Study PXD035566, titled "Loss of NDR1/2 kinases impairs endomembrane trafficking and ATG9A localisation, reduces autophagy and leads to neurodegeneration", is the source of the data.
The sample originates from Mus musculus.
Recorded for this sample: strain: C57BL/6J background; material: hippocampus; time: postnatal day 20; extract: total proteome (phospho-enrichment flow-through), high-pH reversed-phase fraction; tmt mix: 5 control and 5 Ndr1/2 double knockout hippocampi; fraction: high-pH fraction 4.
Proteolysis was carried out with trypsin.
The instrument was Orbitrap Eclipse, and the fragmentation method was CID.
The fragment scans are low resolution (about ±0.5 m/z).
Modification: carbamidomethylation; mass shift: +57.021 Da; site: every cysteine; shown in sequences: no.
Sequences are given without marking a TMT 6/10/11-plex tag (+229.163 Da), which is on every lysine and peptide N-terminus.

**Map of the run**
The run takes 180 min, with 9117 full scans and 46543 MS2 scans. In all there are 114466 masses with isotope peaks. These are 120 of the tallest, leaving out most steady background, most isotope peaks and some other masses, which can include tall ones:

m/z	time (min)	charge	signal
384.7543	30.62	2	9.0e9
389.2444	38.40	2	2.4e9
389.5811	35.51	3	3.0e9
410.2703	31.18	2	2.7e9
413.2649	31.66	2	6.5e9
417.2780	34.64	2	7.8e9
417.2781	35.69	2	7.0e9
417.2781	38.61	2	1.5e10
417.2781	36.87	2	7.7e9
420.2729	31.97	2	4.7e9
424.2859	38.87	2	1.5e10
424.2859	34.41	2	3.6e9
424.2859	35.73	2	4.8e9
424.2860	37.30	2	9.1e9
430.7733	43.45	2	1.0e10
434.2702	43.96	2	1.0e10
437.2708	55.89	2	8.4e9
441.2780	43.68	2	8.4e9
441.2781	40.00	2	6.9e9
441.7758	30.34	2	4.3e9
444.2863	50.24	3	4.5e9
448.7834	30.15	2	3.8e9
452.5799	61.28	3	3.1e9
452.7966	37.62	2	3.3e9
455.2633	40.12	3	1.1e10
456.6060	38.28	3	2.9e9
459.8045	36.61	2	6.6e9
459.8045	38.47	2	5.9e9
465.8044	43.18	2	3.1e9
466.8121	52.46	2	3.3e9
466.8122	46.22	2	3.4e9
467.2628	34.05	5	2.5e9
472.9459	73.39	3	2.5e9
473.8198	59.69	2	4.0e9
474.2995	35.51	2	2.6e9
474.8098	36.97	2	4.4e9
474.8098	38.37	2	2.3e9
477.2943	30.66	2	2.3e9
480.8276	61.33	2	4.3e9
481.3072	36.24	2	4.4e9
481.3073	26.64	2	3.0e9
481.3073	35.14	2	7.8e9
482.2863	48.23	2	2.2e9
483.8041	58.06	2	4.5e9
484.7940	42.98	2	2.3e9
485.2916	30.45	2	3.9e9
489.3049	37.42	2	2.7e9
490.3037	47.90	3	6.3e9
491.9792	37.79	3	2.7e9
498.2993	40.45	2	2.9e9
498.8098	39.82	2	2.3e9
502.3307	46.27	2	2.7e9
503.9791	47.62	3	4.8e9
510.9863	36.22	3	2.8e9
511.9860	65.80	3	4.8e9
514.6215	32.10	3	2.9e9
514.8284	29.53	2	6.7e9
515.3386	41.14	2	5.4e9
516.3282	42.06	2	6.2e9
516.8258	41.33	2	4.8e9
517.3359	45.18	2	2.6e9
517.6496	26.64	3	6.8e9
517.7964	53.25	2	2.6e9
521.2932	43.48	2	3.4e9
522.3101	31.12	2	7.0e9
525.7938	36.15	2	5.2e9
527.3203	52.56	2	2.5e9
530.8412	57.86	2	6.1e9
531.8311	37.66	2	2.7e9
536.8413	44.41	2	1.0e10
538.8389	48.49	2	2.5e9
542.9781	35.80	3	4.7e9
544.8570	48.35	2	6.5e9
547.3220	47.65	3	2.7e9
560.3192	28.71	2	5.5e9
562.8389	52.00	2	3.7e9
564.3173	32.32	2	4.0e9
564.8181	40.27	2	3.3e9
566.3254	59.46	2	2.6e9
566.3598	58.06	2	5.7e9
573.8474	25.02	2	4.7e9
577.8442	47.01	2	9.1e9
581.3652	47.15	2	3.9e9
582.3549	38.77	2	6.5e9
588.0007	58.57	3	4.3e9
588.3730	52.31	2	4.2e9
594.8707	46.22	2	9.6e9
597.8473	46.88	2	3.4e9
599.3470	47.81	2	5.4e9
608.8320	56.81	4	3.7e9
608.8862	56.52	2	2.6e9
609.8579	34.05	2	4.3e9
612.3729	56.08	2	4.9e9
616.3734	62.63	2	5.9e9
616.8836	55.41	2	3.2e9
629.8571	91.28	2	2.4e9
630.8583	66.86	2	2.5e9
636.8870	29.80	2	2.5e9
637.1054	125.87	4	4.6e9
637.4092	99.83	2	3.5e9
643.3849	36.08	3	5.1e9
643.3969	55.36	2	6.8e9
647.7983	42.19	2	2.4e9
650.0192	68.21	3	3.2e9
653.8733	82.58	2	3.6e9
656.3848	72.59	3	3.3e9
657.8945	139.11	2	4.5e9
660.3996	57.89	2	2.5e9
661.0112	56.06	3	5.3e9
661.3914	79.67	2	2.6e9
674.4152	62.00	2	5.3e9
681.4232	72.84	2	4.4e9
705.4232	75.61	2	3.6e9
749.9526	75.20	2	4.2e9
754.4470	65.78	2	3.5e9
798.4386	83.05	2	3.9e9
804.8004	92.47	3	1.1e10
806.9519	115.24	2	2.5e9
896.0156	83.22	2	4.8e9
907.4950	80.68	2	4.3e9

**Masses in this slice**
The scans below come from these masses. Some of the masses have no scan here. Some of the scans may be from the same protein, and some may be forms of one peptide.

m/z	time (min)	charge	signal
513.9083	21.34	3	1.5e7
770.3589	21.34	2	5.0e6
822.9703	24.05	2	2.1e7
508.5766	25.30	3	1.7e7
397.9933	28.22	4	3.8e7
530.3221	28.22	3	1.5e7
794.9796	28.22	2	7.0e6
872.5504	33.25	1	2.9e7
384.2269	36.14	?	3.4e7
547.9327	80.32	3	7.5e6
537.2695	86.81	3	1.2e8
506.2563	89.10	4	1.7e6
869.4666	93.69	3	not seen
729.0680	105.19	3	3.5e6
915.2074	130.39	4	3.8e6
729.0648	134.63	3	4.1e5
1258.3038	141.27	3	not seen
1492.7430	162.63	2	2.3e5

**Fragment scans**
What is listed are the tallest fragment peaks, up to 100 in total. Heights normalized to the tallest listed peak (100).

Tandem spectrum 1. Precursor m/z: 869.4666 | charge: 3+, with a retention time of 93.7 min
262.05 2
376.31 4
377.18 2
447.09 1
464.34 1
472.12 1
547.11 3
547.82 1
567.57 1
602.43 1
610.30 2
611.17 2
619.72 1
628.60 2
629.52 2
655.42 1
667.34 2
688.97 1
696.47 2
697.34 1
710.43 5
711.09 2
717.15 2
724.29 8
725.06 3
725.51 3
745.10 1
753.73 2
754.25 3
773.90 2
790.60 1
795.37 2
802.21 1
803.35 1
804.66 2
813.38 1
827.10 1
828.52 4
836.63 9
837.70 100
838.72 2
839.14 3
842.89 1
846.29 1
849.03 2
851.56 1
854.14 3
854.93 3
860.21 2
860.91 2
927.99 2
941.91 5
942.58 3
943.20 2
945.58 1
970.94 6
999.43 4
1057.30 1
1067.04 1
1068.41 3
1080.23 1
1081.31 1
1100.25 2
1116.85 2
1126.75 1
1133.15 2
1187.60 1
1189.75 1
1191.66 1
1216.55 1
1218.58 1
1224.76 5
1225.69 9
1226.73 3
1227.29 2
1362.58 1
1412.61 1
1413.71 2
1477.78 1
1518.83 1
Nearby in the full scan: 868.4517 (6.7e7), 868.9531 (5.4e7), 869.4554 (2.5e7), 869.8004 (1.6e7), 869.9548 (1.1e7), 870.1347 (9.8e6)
Peak identities: [(376.31, "y1"), (667.34, "y4"), (724.29, "y5"), (999.43, "y7"), (1068.41, "y17²⁺"), (710.43, "b10²⁺"), (754.25, "b11²⁺"), (941.91, "b14²⁺"), (970.94, "b15²⁺")]
Sequence: IEEREGITVYSTQFGGYAK - very high

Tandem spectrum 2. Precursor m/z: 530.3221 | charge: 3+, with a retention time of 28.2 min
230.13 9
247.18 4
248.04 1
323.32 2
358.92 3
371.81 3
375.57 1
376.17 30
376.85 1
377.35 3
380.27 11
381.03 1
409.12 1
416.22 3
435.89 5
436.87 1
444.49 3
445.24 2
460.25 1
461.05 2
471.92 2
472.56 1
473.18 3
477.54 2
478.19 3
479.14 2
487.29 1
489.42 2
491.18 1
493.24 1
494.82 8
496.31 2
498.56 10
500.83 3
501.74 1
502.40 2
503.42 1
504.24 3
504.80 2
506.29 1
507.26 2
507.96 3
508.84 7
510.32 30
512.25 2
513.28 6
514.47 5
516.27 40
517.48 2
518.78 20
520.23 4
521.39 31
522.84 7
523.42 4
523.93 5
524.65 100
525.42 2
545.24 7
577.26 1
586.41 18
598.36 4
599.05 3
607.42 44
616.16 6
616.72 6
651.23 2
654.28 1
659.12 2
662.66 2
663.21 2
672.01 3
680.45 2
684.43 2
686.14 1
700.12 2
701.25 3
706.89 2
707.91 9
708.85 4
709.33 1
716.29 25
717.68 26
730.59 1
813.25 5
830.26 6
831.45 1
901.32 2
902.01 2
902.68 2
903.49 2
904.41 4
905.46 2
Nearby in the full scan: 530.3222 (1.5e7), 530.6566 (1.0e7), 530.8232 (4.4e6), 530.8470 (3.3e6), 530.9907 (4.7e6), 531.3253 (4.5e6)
Peak identities: [(376.17, "y1"), (380.27, "y4²⁺"), (522.84, "y6²⁺"), (416.22, "b2"), (545.24, "b3"), (701.25, "b4"), (830.26, "b5"), (607.42, "b8²⁺"), (524.65, "parent-H2O³⁺"), (831.45, "b5 13C")]
Sequence: SVERENIRK - very high

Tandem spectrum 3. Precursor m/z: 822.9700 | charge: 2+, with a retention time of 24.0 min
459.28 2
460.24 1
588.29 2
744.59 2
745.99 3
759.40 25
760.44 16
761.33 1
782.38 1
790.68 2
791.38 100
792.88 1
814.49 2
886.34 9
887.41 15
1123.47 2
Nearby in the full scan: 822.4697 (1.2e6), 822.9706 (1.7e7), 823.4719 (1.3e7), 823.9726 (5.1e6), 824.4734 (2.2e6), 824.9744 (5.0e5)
Peak identities: [(886.34, "y5"), (759.40, "b3"), (760.44, "b3 13C")]
Sequence: KGDPHEM(+15.99)K - low

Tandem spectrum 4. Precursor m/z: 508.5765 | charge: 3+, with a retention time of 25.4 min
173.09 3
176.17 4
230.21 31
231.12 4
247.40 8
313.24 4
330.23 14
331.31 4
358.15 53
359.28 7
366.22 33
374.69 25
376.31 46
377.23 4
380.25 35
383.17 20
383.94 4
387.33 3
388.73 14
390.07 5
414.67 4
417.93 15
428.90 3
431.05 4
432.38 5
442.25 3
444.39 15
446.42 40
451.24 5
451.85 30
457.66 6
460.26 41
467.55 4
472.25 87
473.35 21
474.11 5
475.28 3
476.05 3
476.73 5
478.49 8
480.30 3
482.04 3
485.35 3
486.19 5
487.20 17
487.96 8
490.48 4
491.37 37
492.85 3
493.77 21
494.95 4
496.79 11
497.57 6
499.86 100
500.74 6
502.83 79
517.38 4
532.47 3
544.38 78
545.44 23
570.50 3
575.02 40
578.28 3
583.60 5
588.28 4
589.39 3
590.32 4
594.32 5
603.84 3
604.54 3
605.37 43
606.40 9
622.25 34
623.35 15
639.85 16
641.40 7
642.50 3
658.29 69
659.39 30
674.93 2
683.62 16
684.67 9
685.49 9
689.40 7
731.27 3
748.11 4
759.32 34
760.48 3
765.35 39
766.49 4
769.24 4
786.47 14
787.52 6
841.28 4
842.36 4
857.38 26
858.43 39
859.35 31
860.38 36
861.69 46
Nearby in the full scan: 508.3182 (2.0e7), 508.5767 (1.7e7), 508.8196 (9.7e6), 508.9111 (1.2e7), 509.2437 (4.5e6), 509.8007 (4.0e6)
Peak identities: [(376.31, "y1"), (491.37, "y2"), (605.37, "y3"), (765.35, "y4"), (383.17, "y4²⁺"), (451.85, "y5²⁺"), (622.25, "b3"), (759.32, "b4"), (380.25, "b4²⁺"), (460.26, "b5²⁺"), (575.02, "b7²⁺"), (594.32, "a3"), (502.83, "parent-H2O³⁺"), (377.23, "y1 13C"), (606.40, "y3 13C"), (623.35, "b3 13C"), (760.48, "b4 13C"), (766.49, "y4 13C")]
Sequence: CTMHCNDK - very high

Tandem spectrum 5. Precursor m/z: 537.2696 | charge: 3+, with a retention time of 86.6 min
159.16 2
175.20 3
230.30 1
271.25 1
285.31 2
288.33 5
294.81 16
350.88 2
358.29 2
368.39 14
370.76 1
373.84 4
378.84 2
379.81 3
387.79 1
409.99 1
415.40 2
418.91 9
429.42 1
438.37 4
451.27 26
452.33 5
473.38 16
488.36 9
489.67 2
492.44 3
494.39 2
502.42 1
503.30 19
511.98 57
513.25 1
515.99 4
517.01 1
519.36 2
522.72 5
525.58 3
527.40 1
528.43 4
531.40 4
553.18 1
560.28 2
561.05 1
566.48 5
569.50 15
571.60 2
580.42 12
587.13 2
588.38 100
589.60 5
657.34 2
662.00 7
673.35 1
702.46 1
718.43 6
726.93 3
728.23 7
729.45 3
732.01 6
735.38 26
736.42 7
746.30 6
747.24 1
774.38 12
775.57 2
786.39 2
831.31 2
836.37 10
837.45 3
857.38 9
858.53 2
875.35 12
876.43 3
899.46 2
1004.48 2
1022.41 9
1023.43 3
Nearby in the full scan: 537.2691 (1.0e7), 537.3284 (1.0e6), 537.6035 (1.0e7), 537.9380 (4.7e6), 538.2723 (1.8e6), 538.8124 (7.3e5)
Peak identities: [(175.20, "y1"), (288.33, "y2"), (451.27, "y3"), (588.38, "y4"), (735.38, "y5"), (368.39, "y5²⁺"), (836.37, "y6"), (418.91, "y6²⁺"), (569.50, "y8²⁺"), (473.38, "b2"), (774.38, "b4"), (875.35, "b5"), (438.37, "b5²⁺"), (580.42, "b7²⁺"), (662.00, "b8²⁺"), (857.38, "b5-H2O"), (294.81, "y4²⁺ or b3²⁺"), (511.98, "y7²⁺ or b6²⁺"), (1022.41, "b6 or y7"), (159.16, "W immonium"), (452.33, "y3 13C"), (736.42, "y5 13C"), (775.57, "b4 13C"), (837.45, "y6 13C"), (858.53, "b5-H2O 13C"), (876.43, "b5 13C")]
Sequence: QDDWTFHYLR - very high

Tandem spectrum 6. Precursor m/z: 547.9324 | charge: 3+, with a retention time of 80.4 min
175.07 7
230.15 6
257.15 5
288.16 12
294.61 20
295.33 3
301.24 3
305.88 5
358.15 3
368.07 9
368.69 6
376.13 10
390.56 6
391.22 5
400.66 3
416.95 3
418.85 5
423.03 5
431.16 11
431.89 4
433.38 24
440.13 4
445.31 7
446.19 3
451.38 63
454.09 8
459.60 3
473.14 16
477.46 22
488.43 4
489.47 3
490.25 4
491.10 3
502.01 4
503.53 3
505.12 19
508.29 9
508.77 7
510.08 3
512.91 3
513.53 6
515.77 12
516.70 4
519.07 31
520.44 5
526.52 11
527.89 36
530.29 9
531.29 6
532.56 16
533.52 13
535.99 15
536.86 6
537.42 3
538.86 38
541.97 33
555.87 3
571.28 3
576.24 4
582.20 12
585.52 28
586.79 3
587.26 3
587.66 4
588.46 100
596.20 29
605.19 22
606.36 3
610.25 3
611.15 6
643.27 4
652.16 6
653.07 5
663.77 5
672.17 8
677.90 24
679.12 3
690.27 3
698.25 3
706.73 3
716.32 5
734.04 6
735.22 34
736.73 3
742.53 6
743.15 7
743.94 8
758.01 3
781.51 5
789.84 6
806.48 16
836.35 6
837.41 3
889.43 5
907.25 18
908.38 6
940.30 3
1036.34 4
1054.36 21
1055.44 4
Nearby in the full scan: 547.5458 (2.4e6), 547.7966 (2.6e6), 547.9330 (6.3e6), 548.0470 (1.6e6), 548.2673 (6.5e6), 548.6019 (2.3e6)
Compared with scan 5, this peptide measures about 31.99 Da heavier. Shared peaks include scan 5's b2, y1, y2, y3, y5, y5²⁺ and y6. Shifted by that mass, divided by the ion's charge: scan 5's b4 to 806.48, b5 to 907.25, b7²⁺ to 596.20, b8²⁺ to 677.90, y8²⁺ to 585.52.
Peak identities: [(175.07, "y1"), (288.16, "y2"), (451.38, "y3"), (735.22, "y5"), (368.07, "y5²⁺"), (836.35, "y6"), (585.52, "y8²⁺"), (358.15, "b1"), (473.14, "b2"), (806.48, "b4"), (907.25, "b5"), (596.20, "b7²⁺"), (677.90, "b8²⁺"), (294.61, "y4²⁺ or b3²⁺"), (527.89, "y7²⁺ or b6²⁺"), (588.46, "y4 or b3"), (1054.36, "b6 or y7"), (541.97, "parent-H2O³⁺"), (837.41, "y6 13C"), (908.38, "b5 13C")]
Sequence: QDDW(+31.99)TFHYLR - moderate

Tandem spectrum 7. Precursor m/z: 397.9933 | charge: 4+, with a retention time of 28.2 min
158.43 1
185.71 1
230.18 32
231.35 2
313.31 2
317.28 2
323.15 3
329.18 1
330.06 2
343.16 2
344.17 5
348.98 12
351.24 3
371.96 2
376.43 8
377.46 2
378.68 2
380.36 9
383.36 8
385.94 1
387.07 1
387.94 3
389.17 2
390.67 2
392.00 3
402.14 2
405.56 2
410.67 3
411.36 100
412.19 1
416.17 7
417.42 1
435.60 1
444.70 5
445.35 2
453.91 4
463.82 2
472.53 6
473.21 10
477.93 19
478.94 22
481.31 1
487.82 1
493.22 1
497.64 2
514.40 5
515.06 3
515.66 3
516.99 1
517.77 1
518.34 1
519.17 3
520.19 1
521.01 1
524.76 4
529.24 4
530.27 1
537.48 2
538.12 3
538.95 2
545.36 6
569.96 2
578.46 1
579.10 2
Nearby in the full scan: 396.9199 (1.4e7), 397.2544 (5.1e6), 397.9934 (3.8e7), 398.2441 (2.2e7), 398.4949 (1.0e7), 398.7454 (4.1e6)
Same neutral mass as scan 2, in a different charge state and at about the same time. The peaks in common include scan 2's b3, y1 and y4²⁺.
Peak identities: [(376.43, "y1"), (380.36, "y4²⁺"), (348.98, "y6³⁺"), (317.28, "b1"), (545.36, "b3"), (473.21, "b6²⁺"), (377.46, "y1 13C")]
Sequence: SVERENIRK - very high

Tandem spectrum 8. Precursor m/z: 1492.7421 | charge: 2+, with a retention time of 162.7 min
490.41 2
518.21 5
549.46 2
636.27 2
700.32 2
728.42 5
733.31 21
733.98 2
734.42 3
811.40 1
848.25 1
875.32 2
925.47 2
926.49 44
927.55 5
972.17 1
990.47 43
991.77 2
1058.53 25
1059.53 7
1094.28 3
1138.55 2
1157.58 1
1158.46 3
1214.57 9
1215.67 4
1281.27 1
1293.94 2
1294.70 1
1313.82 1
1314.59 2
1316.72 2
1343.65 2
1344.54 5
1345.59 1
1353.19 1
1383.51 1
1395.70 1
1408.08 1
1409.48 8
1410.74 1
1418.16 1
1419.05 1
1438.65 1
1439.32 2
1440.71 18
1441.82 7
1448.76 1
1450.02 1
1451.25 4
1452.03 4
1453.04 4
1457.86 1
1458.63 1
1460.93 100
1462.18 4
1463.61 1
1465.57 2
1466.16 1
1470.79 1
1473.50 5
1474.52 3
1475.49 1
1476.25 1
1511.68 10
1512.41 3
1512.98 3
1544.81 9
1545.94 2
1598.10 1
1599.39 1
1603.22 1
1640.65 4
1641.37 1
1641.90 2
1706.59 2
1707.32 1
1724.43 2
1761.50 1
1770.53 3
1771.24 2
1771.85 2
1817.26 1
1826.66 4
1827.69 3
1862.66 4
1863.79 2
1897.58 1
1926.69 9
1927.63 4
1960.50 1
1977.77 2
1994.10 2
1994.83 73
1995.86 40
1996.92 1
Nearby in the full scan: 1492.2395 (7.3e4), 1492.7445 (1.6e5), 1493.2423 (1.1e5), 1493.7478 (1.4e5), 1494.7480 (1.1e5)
Peak identities: [(733.31, "y7"), (1058.53, "y10"), (1214.57, "y12"), (1440.71, "y14"), (1511.68, "y15"), (1640.65, "y16"), (1826.66, "y17"), (1994.83, "y19"), (518.21, "b2"), (728.42, "b4"), (875.32, "b5"), (990.47, "b6"), (1158.46, "b8"), (1344.54, "b9"), (1473.50, "b10"), (1544.81, "b11"), (1770.53, "b13"), (1926.69, "b15"), (700.32, "a4"), (1215.67, "y12 13C"), (1345.59, "b9 13C"), (1441.82, "y14 13C"), (1474.52, "b10 13C"), (1545.94, "b11 13C"), (1927.63, "b15 13C"), (1995.86, "y19 13C")]
Sequence: QCPIM(+15.99)DPAWEAPEGVPIDAIIFGGR - very high

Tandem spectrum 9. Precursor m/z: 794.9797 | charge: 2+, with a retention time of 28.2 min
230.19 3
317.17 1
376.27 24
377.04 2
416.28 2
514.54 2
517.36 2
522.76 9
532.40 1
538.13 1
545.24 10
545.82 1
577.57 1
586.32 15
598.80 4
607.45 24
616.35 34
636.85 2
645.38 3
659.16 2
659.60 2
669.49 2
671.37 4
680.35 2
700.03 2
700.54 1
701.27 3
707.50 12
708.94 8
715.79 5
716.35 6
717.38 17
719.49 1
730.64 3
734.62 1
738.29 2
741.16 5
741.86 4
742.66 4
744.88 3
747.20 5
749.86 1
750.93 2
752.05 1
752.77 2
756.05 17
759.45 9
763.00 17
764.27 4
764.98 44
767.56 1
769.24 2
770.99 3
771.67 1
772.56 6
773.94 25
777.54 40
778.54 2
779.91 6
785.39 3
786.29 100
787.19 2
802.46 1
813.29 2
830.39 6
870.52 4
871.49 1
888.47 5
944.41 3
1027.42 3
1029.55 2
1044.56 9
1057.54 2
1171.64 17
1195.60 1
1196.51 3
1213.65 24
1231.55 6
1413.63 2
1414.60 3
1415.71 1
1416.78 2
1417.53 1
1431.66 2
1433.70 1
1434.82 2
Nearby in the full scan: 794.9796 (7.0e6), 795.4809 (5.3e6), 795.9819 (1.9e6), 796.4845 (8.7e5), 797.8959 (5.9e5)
The same neutral mass as scan 2, in a different charge state and at about the same time. Recurring here: scan 2's b2, b3, b4, b5, b8²⁺, y1 and y6²⁺.
Peak identities: [(376.27, "y1"), (645.38, "y3"), (759.45, "y4"), (888.47, "y5"), (1044.56, "y6"), (522.76, "y6²⁺"), (416.28, "b2"), (545.24, "b3"), (701.27, "b4"), (830.39, "b5"), (944.41, "b6"), (1057.54, "b7"), (1213.65, "b8"), (607.45, "b8²⁺"), (870.52, "y5-H2O"), (1196.51, "b8-NH3"), (786.29, "parent-H2O²⁺")]
Sequence: SVERENIRK - very high

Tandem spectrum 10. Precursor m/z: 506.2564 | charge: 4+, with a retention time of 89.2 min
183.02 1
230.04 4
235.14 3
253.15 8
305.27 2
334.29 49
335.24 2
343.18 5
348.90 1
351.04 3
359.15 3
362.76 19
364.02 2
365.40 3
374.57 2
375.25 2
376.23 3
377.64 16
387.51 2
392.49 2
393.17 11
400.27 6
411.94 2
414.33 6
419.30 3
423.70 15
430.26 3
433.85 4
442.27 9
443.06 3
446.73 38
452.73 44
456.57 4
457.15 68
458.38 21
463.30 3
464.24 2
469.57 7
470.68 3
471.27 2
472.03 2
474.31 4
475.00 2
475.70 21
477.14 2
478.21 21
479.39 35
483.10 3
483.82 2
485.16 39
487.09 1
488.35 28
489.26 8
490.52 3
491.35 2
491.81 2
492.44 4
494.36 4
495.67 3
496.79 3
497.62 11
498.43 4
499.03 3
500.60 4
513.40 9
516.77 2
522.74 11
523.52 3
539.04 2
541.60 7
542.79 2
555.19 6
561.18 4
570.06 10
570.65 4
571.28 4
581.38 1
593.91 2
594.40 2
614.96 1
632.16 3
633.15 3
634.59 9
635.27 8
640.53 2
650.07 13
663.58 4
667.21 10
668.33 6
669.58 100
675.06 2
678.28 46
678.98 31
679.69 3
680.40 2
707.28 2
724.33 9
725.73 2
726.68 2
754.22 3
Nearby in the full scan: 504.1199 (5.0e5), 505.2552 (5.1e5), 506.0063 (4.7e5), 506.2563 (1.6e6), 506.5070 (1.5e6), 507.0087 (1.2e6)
Peak identities: [(253.15, "y2"), (457.15, "y4"), (570.06, "y5"), (667.21, "y6"), (334.29, "y6²⁺"), (754.22, "y7"), (377.64, "y7²⁺"), (650.07, "y11²⁺"), (359.15, "b1"), (724.33, "b4"), (362.76, "b4²⁺"), (634.59, "b8²⁺"), (423.70, "b8³⁺"), (678.28, "b9²⁺"), (452.73, "b9³⁺"), (485.16, "b10³⁺"), (522.74, "b11³⁺"), (442.27, "y8-H2O²⁺"), (668.33, "y6 13C")]
Sequence: ELHDPHYFSPIGFPH - very high

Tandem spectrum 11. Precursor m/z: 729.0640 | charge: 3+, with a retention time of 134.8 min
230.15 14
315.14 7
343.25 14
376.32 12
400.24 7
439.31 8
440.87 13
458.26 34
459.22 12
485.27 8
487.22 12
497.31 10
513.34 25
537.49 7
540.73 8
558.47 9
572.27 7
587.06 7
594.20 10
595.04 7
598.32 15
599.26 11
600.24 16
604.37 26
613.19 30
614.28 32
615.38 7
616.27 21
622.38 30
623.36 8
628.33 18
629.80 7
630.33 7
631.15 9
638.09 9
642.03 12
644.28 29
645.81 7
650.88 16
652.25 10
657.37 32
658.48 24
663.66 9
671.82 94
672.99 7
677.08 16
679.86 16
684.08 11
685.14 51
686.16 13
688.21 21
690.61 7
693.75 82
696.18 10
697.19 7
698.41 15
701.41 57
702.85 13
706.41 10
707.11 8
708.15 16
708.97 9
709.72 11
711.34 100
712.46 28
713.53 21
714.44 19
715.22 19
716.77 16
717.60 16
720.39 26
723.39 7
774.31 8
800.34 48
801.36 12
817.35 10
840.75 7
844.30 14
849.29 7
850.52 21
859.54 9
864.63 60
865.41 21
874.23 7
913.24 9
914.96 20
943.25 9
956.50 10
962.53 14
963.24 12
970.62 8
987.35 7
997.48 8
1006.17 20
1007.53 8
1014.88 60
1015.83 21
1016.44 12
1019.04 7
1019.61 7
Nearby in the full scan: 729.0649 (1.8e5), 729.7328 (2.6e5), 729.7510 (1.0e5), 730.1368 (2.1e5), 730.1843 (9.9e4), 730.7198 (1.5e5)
Peak identities: [(458.26, "y4"), (688.21, "y6"), (817.35, "y7"), (600.24, "y10²⁺"), (693.75, "y11²⁺"), (685.14, "b9²⁺"), (864.63, "b12²⁺"), (913.24, "b13²⁺"), (962.53, "b14²⁺"), (1006.17, "b15²⁺"), (487.22, "b2 or y8²⁺"), (800.34, "b5 or b11²⁺")]
Sequence: QEALEWLIRETEPVSR - very high

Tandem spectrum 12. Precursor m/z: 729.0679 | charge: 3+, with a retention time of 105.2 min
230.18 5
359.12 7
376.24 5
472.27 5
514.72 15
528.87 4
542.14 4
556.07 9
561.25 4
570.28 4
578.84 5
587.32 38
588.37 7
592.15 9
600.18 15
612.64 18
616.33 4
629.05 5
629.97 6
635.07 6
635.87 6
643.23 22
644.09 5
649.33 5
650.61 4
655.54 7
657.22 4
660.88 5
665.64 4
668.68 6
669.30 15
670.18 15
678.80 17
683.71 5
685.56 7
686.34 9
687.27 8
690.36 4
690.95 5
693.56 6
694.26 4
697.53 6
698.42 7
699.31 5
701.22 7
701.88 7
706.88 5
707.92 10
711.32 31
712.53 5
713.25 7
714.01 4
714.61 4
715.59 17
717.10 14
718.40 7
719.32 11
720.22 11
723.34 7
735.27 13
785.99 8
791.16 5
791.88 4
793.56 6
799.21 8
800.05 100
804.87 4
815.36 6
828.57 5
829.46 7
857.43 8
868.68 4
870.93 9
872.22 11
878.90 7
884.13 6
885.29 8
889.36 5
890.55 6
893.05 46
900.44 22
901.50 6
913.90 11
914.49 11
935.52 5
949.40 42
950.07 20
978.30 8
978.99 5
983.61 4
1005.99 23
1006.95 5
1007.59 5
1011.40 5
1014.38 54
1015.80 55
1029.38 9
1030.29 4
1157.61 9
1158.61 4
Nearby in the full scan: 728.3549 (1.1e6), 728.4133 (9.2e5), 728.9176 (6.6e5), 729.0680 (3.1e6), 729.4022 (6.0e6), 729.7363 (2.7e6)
Peak identities: [(587.32, "y4"), (829.46, "y6"), (900.44, "y7"), (1029.38, "y8"), (1157.61, "y9"), (657.22, "y10²⁺"), (686.34, "y11²⁺"), (857.43, "y14²⁺"), (913.90, "y15²⁺"), (359.12, "b1"), (472.27, "b2"), (600.18, "b3"), (815.36, "b5"), (872.22, "b6"), (514.72, "b7²⁺"), (643.23, "b9²⁺"), (678.80, "b10²⁺"), (735.27, "b11²⁺"), (800.05, "b12²⁺"), (893.05, "b13²⁺"), (949.40, "b14²⁺"), (1005.99, "b15²⁺"), (669.30, "b4-H2O"), (588.37, "y4 13C"), (901.50, "y7 13C"), (1030.29, "y8 13C"), (1158.61, "y9 13C")]
Sequence: ELQSQGRQEALEWLIR - very high

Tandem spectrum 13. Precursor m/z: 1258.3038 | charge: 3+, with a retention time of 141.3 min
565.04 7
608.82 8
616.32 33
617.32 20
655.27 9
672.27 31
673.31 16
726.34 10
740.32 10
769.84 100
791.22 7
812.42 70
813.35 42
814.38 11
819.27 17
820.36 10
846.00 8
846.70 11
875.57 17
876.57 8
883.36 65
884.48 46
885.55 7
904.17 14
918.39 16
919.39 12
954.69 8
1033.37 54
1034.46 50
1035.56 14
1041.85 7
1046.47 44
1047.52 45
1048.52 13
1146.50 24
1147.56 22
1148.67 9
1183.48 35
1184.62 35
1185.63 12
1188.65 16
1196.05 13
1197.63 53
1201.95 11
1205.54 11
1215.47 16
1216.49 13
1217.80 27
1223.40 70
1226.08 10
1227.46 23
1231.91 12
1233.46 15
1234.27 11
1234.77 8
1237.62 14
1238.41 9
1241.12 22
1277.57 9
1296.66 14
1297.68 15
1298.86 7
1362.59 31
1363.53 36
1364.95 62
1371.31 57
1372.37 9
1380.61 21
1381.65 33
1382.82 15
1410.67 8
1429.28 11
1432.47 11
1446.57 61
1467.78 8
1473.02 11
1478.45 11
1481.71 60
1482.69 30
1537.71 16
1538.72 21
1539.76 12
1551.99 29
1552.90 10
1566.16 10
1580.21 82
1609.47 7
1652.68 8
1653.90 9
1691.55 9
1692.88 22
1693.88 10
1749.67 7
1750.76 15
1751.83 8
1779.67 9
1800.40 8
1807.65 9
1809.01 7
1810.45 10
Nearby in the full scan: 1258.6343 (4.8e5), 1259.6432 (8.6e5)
Peak identities: [(616.32, "y5"), (812.42, "y7"), (883.36, "y8"), (1046.47, "y9"), (1183.48, "y10"), (1296.66, "y11"), (1537.71, "y14"), (1652.68, "y15"), (875.57, "y16²⁺"), (904.17, "y17²⁺"), (954.69, "y18²⁺"), (1041.85, "y20²⁺"), (672.27, "b4"), (819.27, "b5"), (918.39, "b6"), (1033.37, "b7"), (1146.50, "b8"), (1233.46, "b9"), (1380.61, "b10"), (1481.71, "b26²⁺"), (1800.40, "b32²⁺"), (655.27, "b4-NH3"), (1362.59, "b10-H2O"), (1205.54, "a9"), (673.31, "b4 13C"), (813.35, "y7 13C"), (820.36, "b5 13C"), (884.48, "y8 13C"), (1234.27, "b9 13C")]
Sequence: QQADFVDLSFPTISSTGPN(+0.98)GAIIHYAPVPETNR - low; else QQADFVDLSFPTISSTGPNGAIIHYAPVPETN(+0.98)R - very low

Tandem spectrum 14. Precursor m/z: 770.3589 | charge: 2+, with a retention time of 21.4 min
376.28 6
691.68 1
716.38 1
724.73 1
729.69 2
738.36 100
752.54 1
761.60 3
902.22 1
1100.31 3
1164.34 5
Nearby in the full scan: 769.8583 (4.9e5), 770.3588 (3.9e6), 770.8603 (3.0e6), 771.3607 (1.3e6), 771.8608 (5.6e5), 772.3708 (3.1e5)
Peak identities: [(376.28, "y1"), (1164.34, "b7")]
Sequence: CTM(+15.99)HCNDK - high

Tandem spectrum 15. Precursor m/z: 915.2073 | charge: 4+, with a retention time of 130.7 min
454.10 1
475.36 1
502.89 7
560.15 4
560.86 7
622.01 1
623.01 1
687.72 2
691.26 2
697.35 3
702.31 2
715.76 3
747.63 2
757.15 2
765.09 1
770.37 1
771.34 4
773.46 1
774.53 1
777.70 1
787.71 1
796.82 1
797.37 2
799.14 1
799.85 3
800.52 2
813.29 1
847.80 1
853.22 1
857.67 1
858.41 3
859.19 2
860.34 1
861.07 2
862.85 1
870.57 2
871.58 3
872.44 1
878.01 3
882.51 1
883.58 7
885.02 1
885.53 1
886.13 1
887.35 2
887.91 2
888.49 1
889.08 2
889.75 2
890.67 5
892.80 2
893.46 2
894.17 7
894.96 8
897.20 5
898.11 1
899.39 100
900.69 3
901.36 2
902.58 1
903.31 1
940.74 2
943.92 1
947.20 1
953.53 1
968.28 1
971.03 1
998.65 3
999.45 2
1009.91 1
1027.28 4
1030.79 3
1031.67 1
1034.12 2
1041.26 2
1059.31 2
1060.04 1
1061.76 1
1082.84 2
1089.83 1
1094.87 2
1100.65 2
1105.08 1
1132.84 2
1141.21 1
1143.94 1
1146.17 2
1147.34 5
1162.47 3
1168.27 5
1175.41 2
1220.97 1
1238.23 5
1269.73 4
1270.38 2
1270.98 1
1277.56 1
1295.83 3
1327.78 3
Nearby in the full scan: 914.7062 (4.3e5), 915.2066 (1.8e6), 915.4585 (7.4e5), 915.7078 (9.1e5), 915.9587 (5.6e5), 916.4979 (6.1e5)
Peak identities: nothing assigned
Sequence: no confident match

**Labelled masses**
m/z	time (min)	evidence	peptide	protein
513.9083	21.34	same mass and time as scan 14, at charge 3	CTM(+15.99)HCNDK	Fam136a
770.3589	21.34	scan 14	CTM(+15.99)HCNDK	Fam136a
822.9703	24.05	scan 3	KGDPHEM(+15.99)K (uncertain)	Ndufa10, if the peptide is right
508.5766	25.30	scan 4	CTMHCNDK	Fam136a
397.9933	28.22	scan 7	SVERENIRK	Fam136a
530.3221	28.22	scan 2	SVERENIRK	Fam136a
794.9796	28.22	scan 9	SVERENIRK	Fam136a
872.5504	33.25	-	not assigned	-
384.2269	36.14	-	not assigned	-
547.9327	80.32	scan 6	QDDW(+31.99)TFHYLR (uncertain)	Ndufa10, if the peptide is right
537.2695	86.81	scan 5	QDDWTFHYLR	Ndufa10
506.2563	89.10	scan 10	ELHDPHYFSPIGFPH	Clu
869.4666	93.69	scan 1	IEEREGITVYSTQFGGYAK	Hebp1
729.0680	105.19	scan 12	ELQSQGRQEALEWLIR	Xpnpep1
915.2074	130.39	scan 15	not assigned	-
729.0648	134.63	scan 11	QEALEWLIRETEPVSR	Xpnpep1
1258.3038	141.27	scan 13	QQADFVDLSFPTISSTGPN(+0.98)GAIIHYAPVPETNR (site uncertain)	Xpnpep1
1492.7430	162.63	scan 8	QCPIM(+15.99)DPAWEAPEGVPIDAIIFGGR	Pck2

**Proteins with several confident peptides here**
- Scans 2, 4, 7, 9 and 14: 2 peptides of Protein FAM136A (Fam136a, Q9CR98). These scans cover residues 19-27 and 82-89 of its 138 residues.
- Scans 11, 12 and 13: 3 peptides of Xaa-Pro aminopeptidase 1 (Xpnpep1, Q6P1B1). These scans cover residues 372-404 and 599-621 of its 623 residues.